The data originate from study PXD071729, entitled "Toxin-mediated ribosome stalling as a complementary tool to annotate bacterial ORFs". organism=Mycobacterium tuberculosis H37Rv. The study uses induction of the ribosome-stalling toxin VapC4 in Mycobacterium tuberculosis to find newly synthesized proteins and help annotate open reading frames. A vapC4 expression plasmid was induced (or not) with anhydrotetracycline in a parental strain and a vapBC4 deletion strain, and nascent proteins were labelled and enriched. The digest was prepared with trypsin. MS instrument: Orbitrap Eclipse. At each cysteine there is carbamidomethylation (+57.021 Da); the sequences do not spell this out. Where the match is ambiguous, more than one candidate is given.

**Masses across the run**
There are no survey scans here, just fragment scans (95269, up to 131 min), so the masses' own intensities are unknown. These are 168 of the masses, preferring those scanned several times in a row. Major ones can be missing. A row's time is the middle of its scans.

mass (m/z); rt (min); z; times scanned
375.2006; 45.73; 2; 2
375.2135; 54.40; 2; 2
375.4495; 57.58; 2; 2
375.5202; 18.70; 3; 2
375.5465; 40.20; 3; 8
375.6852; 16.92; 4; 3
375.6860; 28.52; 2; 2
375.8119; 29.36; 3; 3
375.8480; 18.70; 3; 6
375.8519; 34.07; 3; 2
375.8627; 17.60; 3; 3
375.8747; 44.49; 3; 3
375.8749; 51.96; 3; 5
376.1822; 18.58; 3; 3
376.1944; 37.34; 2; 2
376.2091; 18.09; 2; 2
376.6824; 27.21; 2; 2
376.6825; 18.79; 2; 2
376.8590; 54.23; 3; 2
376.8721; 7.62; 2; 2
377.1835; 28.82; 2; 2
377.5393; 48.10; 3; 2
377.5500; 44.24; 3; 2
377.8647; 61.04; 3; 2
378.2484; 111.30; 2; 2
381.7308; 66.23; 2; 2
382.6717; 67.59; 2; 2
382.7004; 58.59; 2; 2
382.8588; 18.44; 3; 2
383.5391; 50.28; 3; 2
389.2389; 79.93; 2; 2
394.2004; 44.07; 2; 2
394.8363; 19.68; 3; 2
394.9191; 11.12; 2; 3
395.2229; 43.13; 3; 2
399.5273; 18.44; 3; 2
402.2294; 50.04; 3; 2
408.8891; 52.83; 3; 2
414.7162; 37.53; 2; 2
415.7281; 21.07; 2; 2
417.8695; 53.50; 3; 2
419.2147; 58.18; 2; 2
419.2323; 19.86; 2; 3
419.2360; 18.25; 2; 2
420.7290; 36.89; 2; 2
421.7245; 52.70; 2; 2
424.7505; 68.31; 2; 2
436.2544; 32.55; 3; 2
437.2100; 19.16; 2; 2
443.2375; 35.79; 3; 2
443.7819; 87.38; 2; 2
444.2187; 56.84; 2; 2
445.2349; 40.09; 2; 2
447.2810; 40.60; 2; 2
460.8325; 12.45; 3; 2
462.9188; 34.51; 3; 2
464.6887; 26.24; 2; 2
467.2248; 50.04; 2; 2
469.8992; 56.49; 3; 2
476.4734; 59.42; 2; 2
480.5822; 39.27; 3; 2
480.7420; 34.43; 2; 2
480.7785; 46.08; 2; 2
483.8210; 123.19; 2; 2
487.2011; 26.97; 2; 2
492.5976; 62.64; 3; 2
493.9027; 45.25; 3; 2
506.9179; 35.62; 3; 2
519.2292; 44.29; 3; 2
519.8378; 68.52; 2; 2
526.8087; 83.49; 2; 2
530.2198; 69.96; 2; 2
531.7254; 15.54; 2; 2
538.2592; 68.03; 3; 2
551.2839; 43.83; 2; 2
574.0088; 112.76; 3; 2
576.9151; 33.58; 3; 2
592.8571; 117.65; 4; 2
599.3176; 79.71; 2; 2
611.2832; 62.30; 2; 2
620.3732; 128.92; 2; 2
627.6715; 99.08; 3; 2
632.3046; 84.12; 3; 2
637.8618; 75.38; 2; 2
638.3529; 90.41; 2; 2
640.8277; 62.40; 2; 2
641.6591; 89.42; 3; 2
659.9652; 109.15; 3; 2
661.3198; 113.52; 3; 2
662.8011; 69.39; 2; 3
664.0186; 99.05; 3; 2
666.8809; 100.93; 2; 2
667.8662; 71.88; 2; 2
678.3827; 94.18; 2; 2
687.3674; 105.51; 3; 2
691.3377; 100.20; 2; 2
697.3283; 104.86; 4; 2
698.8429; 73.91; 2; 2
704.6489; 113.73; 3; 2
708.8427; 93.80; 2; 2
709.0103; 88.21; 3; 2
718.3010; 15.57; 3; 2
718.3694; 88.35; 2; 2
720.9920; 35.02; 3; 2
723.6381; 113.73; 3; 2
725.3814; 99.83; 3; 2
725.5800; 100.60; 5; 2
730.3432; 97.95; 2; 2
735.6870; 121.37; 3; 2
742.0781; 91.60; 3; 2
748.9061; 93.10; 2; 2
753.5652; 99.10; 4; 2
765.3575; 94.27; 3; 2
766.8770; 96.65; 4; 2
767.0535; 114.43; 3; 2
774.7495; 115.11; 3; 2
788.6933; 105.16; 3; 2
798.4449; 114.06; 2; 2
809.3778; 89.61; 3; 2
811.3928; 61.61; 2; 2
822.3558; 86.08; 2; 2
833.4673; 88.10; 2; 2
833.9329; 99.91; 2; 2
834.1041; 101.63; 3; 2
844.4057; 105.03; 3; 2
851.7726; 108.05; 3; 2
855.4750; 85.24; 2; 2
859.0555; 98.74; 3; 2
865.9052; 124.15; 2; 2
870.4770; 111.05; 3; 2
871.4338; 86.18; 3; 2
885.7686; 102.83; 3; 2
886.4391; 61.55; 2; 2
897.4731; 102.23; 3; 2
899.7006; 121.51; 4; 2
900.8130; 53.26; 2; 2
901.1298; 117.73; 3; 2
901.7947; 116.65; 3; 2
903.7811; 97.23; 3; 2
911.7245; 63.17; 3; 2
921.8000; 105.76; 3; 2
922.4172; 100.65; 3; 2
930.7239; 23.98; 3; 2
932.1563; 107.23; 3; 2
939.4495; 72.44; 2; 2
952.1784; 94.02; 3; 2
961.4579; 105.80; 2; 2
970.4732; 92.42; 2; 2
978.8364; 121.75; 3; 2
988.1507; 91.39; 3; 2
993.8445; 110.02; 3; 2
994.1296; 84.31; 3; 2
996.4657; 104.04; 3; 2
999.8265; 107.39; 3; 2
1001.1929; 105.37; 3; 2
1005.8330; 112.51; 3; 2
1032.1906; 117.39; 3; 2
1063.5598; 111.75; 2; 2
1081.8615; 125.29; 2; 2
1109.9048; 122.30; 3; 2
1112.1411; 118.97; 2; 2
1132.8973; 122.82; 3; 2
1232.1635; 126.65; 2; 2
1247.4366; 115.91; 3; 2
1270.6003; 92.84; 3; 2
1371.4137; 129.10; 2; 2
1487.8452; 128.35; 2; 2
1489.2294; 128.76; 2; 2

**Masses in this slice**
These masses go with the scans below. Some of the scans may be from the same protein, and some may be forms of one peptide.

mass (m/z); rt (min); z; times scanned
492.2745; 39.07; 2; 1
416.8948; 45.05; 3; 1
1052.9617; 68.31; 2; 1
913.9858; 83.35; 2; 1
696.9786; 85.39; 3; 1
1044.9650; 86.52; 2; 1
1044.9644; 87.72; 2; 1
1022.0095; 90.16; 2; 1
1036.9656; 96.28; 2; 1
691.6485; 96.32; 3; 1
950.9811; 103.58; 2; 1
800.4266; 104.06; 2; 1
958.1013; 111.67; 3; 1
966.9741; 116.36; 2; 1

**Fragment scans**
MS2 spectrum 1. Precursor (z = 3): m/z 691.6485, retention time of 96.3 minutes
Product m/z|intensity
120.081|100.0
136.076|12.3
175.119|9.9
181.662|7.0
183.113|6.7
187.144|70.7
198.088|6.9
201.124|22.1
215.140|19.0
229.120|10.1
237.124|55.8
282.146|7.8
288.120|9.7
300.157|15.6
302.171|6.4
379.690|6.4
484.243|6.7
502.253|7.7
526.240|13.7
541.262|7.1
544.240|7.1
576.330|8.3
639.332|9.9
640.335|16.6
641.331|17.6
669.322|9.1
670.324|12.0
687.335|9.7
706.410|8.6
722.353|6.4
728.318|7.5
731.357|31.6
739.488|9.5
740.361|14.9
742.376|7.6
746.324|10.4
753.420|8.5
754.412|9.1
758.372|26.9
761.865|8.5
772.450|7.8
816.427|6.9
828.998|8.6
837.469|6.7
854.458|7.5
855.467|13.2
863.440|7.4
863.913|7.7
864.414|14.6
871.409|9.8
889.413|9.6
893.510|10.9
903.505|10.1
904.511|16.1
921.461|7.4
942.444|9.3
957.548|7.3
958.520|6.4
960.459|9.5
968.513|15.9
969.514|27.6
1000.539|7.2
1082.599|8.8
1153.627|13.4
Matches:
1. TISEAGQAMASTEGNVTGMFA - 0.90
Source protein: 6 kDa early secretory antigenic target (esxA, P9WNK7)
Annotated peaks: 120.081 Imm-F, 183.113 IS-H2O internal, 187.144 a2, 201.124 IS internal, 215.140 b2, 237.124 y2, 288.120 SEA internal, 302.171 b3, 484.243 b5-H2O, 502.253 b5, 526.240 y5, 541.262 b6-H2O, 669.322 b7-H2O, 687.335 b7, 740.361 b8-H2O, 758.372 b8, 871.409 b9-H2O, 889.413 b9, 942.444 b10-H2O, 960.459 b10

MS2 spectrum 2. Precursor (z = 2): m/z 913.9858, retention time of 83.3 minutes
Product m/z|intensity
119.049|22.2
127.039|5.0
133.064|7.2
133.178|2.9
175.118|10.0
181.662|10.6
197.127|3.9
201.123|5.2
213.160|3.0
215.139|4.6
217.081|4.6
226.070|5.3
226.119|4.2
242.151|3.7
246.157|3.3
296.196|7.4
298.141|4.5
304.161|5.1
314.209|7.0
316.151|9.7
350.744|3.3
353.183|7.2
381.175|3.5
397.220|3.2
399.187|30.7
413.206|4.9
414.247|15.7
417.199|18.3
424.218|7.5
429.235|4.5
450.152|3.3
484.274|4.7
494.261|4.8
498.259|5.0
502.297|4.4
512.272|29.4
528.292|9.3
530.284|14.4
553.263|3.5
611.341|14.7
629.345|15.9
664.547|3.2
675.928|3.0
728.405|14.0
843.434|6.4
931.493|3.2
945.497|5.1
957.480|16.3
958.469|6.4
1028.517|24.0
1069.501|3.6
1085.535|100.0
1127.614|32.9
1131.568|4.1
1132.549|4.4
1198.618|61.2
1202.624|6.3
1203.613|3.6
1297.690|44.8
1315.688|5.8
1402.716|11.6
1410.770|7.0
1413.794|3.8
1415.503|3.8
Matches:
1. TDVTIVIGANDVTNPAAR - 0.99
Source protein: NAD(P) transhydrogenase subunit beta (pntB, P96834)
Annotated peaks: 175.118 y1, 201.123 VT internal, 213.160 IV internal, 215.139 TI internal, 217.081 b2, 242.151 IGA internal, 246.157 y2, 296.196 VTI-H2O internal, 298.141 b3-H2O, 314.209 VTI internal, 316.151 b3, 397.220 y4-NH3, 399.187 b4-H2O, 414.247 y4, 417.199 b4, 429.235 DVTI internal, 512.272 b5-H2O, 528.292 y5, 530.284 b5, 611.341 b6-H2O, 629.345 b6, 728.405 y7, 843.434 y8, 957.480 y9, 1028.517 y10, 1085.535 y11, 1297.690 y13, 1410.770 y14

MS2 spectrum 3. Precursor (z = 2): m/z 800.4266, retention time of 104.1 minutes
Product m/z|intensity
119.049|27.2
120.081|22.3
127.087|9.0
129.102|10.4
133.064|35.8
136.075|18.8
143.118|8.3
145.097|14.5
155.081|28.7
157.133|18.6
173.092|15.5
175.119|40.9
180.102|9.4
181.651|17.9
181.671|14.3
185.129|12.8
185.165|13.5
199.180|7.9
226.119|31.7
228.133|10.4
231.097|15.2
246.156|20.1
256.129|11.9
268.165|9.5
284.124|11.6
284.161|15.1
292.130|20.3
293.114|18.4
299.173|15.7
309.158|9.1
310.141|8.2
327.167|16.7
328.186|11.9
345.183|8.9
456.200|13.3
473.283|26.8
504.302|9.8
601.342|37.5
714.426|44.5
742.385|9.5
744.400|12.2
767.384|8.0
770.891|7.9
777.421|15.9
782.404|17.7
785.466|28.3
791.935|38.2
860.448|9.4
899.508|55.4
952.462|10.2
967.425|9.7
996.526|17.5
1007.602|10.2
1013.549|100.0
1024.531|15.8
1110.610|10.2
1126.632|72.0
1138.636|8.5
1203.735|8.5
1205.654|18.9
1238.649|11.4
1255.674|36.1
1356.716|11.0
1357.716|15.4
Matches:
1. ATATELNNALQNLAR - 0.99
Source protein: 6 kDa early secretory antigenic target (esxA, P9WNK7)
Annotated peaks: 145.097 a2, 155.081 b2-H2O, 157.133 AL-CO internal, 173.092 b2, 175.119 y1, 185.129 AL internal, 226.119 b3-H2O, 228.133 LN internal, 231.097 TE internal, 246.156 y2, 299.173 NAL internal, 327.167 b4-H2O, 473.283 y4, 601.342 y5, 714.426 y6, 785.466 y7, 899.508 y8, 996.526 y9-NH3, 1013.549 y9, 1126.632 y10, 1238.649 y11-NH3, 1255.674 y11, 1356.716 y12, 1357.716 y12 13C

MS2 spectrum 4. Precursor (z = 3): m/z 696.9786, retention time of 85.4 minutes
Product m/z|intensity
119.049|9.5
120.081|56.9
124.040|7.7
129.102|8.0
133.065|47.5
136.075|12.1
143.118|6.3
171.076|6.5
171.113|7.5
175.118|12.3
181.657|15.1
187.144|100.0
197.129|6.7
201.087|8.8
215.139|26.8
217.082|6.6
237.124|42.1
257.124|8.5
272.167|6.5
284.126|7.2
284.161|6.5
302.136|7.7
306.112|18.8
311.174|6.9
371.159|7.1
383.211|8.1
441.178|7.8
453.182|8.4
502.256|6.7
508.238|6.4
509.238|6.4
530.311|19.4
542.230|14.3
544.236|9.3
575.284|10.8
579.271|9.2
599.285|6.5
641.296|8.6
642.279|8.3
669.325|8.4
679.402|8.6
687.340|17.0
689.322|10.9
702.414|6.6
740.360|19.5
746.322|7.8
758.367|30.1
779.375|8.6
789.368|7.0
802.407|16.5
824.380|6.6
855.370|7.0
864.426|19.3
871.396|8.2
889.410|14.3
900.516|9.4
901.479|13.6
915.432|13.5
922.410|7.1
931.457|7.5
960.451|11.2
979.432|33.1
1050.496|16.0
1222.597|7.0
Compared with scan 1, this peptide measures about 15.99 Da heavier. Recurring here: that scan's b2, b5, b7, b8, b9, b10 and y2. Shifted by that mass: that scan's y5 to 542.230.
Matches:
1. TISEAGQAMASTEGNVTGM[Oxidation]FA - 0.99
Source protein: 6 kDa early secretory antigenic target (esxA, P9WNK7)
Annotated peaks: 120.081 Imm-F, 187.144 a2, 197.129 b2-H2O, 201.087 EA internal, 215.139 b2, 217.082 SE internal, 237.124 y2, 257.124 AGQ internal, 284.161 b3-H2O, 306.112 TGM[Oxidation] internal, 441.178 y4, 453.182 TGM[Oxidation]F internal, 502.256 b5, 542.230 y5, 641.296 y6, 669.325 b7-H2O, 687.340 b7, 740.360 b8-H2O, 758.367 b8, 871.396 b9-H2O, 889.410 b9, 960.451 b10

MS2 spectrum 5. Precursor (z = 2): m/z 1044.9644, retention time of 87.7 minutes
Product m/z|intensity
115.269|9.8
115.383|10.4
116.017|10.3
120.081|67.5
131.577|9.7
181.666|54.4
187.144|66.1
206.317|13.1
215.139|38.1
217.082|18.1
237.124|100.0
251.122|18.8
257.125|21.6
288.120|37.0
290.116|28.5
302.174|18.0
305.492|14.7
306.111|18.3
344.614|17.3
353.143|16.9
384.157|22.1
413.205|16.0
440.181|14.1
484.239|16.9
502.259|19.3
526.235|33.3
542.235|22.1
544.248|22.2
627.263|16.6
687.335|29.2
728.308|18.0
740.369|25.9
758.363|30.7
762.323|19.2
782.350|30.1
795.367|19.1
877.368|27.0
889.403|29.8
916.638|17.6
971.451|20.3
Matches:
1. TISEAGQAM[Oxidation]ASTEGNVTGMFA - 0.50
2. TISEAGQAMASTEGNVTGM[Oxidation]FA - 0.40
Too few site-determining ions to place the modification firmly.
Source protein: 6 kDa early secretory antigenic target (esxA, P9WNK7)
Annotated peaks, taking the likeliest candidate: 120.081 Imm-F, 187.144 a2, 215.139 b2, 217.082 SE internal, 237.124 y2, 257.125 AGQ internal, 288.120 SEA internal, 290.116 AM[Oxidation]A internal, 302.174 b3, 306.111 M[Oxidation]AS internal, 413.205 b4-H2O, 484.239 b5-H2O, 502.259 b5, 526.235 y5, 687.335 b7, 740.369 b8-H2O, 758.363 b8

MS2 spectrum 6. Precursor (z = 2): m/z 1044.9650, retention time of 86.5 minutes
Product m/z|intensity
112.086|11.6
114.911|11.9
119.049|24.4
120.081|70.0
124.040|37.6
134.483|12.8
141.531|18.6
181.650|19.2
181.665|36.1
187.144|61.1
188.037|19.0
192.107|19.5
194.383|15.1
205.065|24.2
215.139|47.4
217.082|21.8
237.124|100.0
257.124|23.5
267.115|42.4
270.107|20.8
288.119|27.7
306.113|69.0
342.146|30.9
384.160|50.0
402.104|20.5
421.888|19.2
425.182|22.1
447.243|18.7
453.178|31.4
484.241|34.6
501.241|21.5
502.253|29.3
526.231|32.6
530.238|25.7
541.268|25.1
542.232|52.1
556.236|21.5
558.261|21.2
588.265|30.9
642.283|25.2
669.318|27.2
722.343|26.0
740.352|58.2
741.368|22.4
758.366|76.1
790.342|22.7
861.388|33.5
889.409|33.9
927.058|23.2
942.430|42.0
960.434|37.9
Same neutral mass as scan 4, at another charge. Shared peaks include that scan's b2, b5, b8, b9, b10, y2 and y5.
Matches:
1. TISEAGQAMASTEGNVTGM[Oxidation]FA - 0.90
Source protein: 6 kDa early secretory antigenic target (esxA, P9WNK7)
Annotated peaks: 120.081 Imm-F, 187.144 a2, 205.065 GM[Oxidation] internal, 215.139 b2, 217.082 SE internal, 237.124 y2, 257.124 AGQ internal, 270.107 SEA-H2O internal, 288.119 SEA internal, 306.113 TGM[Oxidation] internal, 384.160 y3, 453.178 TGM[Oxidation]F internal, 484.241 b5-H2O, 502.253 b5, 541.268 b6-H2O, 542.232 y5, 669.318 b7-H2O, 740.352 b8-H2O, 758.366 b8, 889.409 b9, 942.430 b10-H2O, 960.434 b10

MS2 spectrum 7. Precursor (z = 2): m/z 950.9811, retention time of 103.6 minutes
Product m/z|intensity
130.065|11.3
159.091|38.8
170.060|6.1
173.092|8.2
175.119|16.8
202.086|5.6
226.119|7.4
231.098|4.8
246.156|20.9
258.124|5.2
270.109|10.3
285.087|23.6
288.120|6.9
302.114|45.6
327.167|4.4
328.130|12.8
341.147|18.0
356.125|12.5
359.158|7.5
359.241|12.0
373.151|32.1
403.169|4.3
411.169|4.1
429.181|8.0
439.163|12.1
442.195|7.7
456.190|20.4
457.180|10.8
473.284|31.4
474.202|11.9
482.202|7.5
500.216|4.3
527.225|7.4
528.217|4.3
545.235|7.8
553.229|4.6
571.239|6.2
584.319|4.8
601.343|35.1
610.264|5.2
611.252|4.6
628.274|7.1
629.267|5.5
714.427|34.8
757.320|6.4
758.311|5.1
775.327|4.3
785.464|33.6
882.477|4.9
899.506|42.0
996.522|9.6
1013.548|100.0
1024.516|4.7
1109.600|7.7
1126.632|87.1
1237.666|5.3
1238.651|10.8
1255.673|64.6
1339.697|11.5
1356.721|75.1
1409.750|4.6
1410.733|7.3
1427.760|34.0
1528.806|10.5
Relative to scan 3, this peptide measures about 301.11 Da heavier. The peaks in common include that scan's y5, y6, y7, y8, y9, y10, y11 and y12. Moved by the same mass: scan 3's b2 to 474.202 (b4 here).
Matches:
1. WDATATELNNALQNLAR - 0.99
Source protein: 6 kDa early secretory antigenic target (esxA, P9WNK7)
Annotated peaks: 159.091 Imm-W, 173.092 AT internal, 175.119 y1, 231.098 TE internal, 246.156 y2, 270.109 DAT-H2O internal, 288.120 DAT internal, 302.114 b2, 359.158 DATA internal, 359.241 y3, 373.151 b3, 456.190 b4-H2O, 473.284 y4, 474.202 b4, 527.225 b5-H2O, 545.235 b5, 584.319 y5-NH3, 601.343 y5, 628.274 b6-H2O, 714.427 y6, 757.320 b7-H2O, 775.327 b7, 785.464 y7, 882.477 y8-NH3, 899.506 y8, 996.522 y9-NH3, 1013.548 y9, 1109.600 y10-NH3, 1126.632 y10, 1237.666 y11-H2O, 1238.651 y11-NH3, 1255.673 y11, 1339.697 y12-NH3, 1356.721 y12, 1409.750 y13-H2O, 1410.733 y13-NH3, 1427.760 y13, 1528.806 y14

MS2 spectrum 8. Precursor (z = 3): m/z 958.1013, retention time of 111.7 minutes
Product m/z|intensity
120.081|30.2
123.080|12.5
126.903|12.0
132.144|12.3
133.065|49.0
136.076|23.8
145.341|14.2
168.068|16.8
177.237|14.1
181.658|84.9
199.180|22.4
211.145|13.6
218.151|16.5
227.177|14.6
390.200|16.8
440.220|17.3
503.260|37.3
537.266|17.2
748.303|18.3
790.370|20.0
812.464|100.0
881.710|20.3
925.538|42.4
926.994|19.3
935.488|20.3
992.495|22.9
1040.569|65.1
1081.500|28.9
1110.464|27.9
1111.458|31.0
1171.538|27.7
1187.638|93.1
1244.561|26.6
Matches:
1. SM[Oxidation]NSGFAGIDNPLFYADGTTM[Oxidation]LFGDAK - 0.60
2. none of these - 0.40
Source protein: NAD(P) transhydrogenase subunit beta (pntB, P96834), if the peptide is right
Annotated peaks: 120.081 Imm-F, 136.076 Imm-Y, 218.151 y2, 390.200 y4, 537.266 y5, 935.488 y9-CH4SO, 1081.500 y20++, 1110.464 b11, 1171.538 y11

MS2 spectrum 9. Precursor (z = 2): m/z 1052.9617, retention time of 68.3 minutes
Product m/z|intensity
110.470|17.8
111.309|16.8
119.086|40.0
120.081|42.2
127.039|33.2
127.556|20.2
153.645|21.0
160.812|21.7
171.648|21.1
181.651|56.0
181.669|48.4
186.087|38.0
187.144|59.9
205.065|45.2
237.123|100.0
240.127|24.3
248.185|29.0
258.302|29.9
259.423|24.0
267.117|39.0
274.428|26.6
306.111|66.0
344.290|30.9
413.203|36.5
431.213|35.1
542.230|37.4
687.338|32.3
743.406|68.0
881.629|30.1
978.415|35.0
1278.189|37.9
Relative to scan 4, the neutral mass is about 15.99 Da heavier. Shared peaks include scan 4's b7, y2 and y5.
Matches:
1. TISEAGQAM[Oxidation]ASTEGNVTGM[Oxidation]FA - 0.60
2. none of these - 0.40
Source protein: 6 kDa early secretory antigenic target (esxA, P9WNK7), if the peptide is right
Annotated peaks: 120.081 Imm-F, 187.144 a2, 237.123 y2, 306.111 M[Oxidation]AS internal, 413.203 b4-H2O, 431.213 b4, 542.230 y5, 687.338 b7

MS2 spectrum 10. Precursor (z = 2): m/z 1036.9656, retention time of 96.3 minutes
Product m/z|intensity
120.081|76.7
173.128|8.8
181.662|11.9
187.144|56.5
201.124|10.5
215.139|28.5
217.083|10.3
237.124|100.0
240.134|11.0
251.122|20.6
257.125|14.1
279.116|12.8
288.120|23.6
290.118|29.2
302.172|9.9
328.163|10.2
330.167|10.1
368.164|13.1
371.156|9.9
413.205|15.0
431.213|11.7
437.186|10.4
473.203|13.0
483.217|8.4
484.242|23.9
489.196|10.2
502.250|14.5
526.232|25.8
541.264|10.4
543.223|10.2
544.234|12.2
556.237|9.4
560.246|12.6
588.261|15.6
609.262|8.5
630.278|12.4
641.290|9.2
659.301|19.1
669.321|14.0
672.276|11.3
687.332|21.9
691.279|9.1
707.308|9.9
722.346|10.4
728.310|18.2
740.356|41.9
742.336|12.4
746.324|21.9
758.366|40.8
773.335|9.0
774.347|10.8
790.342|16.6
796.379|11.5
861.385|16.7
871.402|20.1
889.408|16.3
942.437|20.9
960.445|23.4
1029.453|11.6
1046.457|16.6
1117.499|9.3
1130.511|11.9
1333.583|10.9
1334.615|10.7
Same neutral mass as scan 1, in a different charge state and at about the same time. Recurring here: that scan's b3, b5, b7, b8, b9, b10, y2 and y5.
Matches:
1. TISEAGQAMASTEGNVTGMFA - 0.99
Source protein: 6 kDa early secretory antigenic target (esxA, P9WNK7)
Annotated peaks: 120.081 Imm-F, 173.128 IS-CO internal, 187.144 a2, 201.124 IS internal, 215.139 b2, 217.083 SE internal, 237.124 y2, 251.122 MF-CO internal, 257.125 AGQ internal, 279.116 MF internal, 288.120 SEA internal, 290.118 MAS internal, 302.172 b3, 328.163 AGQA internal, 330.167 ISE internal, 368.164 y3, 413.205 b4-H2O, 431.213 b4, 437.186 TGMF internal, 484.242 b5-H2O, 502.250 b5, 526.232 y5, 541.264 b6-H2O, 669.321 b7-H2O, 687.332 b7, 740.356 b8-H2O, 758.366 b8, 871.402 b9-H2O, 889.408 b9, 942.437 b10-H2O, 960.445 b10, 1130.511 b12-H2O

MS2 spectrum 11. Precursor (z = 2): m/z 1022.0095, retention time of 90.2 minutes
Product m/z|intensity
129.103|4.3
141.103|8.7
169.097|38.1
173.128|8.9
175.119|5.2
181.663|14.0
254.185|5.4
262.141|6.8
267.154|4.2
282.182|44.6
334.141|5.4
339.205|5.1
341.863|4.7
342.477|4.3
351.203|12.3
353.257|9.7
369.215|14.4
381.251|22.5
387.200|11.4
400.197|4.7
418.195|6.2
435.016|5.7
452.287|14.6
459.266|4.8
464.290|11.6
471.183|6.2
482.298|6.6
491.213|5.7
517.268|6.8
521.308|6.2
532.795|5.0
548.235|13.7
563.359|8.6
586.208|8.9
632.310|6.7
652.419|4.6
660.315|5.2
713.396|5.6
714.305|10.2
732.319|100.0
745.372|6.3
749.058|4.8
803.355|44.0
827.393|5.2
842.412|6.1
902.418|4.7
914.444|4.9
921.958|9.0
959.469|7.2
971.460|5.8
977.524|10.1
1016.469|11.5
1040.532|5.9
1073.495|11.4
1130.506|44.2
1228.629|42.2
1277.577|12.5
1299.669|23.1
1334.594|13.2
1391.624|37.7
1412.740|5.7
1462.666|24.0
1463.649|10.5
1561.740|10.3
Matches:
1. SIPAIVAGGFGGGGVAPSGGGDDK - 0.99
Source protein: NAD(P) transhydrogenase subunit beta (pntB, P96834)
Annotated peaks: 129.103 y1-H2O, 141.103 PA-CO internal, 169.097 PA internal, 173.128 a2, 262.141 y2, 282.182 IPA internal, 351.203 b4-H2O, 369.215 b4, 381.251 PAIV internal, 452.287 PAIVA internal, 464.290 b5-H2O, 471.183 PSGGGD internal, 482.298 b5, 491.213 y5, 548.235 y6, 563.359 b6-H2O, 714.305 y8-H2O, 732.319 y8, 803.355 y9, 902.418 y10, 921.958 y22++, 1016.469 y12, 1073.495 y13, 1130.506 y14, 1277.577 y15, 1334.594 y16, 1391.624 y17, 1462.666 y18, 1561.740 y19

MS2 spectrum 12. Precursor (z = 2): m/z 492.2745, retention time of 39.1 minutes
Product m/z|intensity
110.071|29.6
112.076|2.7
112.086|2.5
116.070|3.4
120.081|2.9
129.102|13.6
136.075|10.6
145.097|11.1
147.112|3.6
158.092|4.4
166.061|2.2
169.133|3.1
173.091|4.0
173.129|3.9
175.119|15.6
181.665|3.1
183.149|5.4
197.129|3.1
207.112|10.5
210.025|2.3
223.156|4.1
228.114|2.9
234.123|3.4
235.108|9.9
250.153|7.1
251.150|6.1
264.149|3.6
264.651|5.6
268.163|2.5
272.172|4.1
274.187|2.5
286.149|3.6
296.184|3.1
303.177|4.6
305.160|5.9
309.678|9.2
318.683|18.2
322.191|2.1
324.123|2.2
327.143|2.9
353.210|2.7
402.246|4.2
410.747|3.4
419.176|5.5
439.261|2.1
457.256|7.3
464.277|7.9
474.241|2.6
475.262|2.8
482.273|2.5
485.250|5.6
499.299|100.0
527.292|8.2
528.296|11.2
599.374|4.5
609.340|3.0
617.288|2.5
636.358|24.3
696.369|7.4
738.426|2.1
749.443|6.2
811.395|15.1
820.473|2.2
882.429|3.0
Matches:
1. YAIHPVAGR - 0.99
Source protein: NAD(P) transhydrogenase subunit beta (pntB, P96834)
Annotated peaks: 110.071 Imm-H, 112.086 Imm-R-NH3, 136.075 Imm-Y, 158.092 y1-NH3, 169.133 PV-CO internal, 175.119 y1, 197.129 PV internal, 207.112 a2, 223.156 IH-CO internal, 234.123 b4-H2O++, 235.108 b2, 250.153 y5++, 251.150 IH internal, 268.163 PVA internal, 286.149 y3-NH3, 303.177 y3, 318.683 y6++, 402.246 y4, 410.747 y8++, 457.256 a4, 482.273 y5-NH3, 485.250 b4, 499.299 y5, 636.358 y6, 749.443 y7, 820.473 y8

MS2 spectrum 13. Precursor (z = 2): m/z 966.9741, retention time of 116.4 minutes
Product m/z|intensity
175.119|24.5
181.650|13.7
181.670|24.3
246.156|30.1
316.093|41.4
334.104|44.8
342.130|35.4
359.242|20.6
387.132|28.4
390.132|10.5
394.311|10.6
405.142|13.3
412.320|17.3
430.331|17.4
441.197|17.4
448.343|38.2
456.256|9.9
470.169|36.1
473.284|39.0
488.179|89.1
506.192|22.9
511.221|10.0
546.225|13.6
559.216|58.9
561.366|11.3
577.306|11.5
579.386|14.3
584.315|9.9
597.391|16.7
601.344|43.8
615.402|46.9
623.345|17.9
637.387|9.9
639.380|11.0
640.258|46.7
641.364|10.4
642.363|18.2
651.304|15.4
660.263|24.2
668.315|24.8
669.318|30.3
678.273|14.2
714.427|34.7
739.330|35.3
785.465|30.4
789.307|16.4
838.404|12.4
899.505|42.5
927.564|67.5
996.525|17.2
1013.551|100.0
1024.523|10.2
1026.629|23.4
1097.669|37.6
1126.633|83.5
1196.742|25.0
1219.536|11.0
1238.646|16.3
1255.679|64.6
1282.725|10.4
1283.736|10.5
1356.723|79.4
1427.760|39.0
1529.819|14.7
Compared with scan 7, this peptide measures about 31.99 Da heavier. Recurring here: that scan's y6, y7, y8, y9, y10, y11, y12 and y13. Shifted by that mass: that scan's b2 to 334.104, b3 to 405.142, b4 to 506.192.
Matches:
1. W[Dioxidation]DATATELNNALQNLAR - 0.85
2. none of these - 0.15
Source protein: 6 kDa early secretory antigenic target (esxA, P9WNK7)
Annotated peaks: 175.119 y1, 246.156 y2, 316.093 b2-H2O, 334.104 b2, 359.242 y3, 387.132 b3-H2O, 405.142 b3, 456.256 y4-NH3, 473.284 y4, 488.179 b4-H2O, 506.192 b4, 559.216 b5-H2O, 584.315 y5-NH3, 601.344 y5, 660.263 b6-H2O, 678.273 b6, 714.427 y6, 785.465 y7, 789.307 b7-H2O, 899.505 y8, 996.525 y9-NH3, 1013.551 y9, 1126.633 y10, 1219.536 b11, 1238.646 y11-NH3, 1255.679 y11, 1356.723 y12, 1427.760 y13

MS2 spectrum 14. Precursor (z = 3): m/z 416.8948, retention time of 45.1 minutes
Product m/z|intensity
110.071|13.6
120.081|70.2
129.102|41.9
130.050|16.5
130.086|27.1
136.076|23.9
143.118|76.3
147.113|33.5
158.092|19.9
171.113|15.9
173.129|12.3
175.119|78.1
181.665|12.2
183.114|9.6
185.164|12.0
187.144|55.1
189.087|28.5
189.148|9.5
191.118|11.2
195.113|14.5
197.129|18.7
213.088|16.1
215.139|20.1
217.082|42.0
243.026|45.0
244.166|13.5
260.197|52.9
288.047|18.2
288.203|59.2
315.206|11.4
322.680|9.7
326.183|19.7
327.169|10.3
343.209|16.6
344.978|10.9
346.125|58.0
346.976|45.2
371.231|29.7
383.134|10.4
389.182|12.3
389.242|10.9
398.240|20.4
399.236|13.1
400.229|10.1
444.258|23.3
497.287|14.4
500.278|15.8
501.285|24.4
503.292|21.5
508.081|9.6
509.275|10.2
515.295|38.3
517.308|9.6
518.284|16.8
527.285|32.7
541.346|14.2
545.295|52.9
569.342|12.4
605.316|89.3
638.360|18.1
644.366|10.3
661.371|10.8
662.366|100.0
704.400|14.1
Matches:
1. KSVTEVSEELK - 0.99
Source protein: NAD(P) transhydrogenase subunit beta (pntB, P96834)
Annotated peaks: 129.102 y1-H2O, 130.086 y1-NH3, 147.113 y1, 260.197 y2, 315.206 b3, 322.680 b6++, 346.125 SEE internal, 371.231 y3-H2O, 389.242 y3, 398.240 b4-H2O, 500.278 y4-H2O, 518.284 y4, 527.285 b5-H2O, 545.295 b5, 605.316 y5, 644.366 b6

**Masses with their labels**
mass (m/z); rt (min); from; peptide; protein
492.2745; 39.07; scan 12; YAIHPVAGR; pntB
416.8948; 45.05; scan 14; KSVTEVSEELK; pntB
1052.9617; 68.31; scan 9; TISEAGQAM[Oxidation]ASTEGNVTGM[Oxidation]FA (uncertain); esxA, if the peptide is right
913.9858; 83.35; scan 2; TDVTIVIGANDVTNPAAR; pntB
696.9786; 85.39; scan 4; TISEAGQAMASTEGNVTGM[Oxidation]FA; esxA
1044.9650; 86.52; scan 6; TISEAGQAMASTEGNVTGM[Oxidation]FA; esxA
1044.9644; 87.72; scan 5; TISEAGQAM[Oxidation]ASTEGNVTGMFA (site uncertain); esxA
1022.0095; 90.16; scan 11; SIPAIVAGGFGGGGVAPSGGGDDK; pntB
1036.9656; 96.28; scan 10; TISEAGQAMASTEGNVTGMFA; esxA
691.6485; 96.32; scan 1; TISEAGQAMASTEGNVTGMFA; esxA
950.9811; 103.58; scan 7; WDATATELNNALQNLAR; esxA
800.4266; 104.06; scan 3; ATATELNNALQNLAR; esxA
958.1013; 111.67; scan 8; SM[Oxidation]NSGFAGIDNPLFYADGTTM[Oxidation]LFGDAK (uncertain); pntB, if the peptide is right
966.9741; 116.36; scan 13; W[Dioxidation]DATATELNNALQNLAR; esxA

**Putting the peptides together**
- Scans 1, 3, 4, 5, 6, 7, 10 and 13: 3 peptides of 6 kDa early secretory antigenic target (esxA, P9WNK7). These scans cover residues 58-95 of its 95 residues. Scan 9 may belong here too.
- Scans 2, 11, 12 and 14: 4 peptides of NAD(P) transhydrogenase subunit beta (pntB, P96834). These scans cover residues 276-299, 352-360, 392-409 and 463-473 of its 475 residues. Scan 8 may belong here too.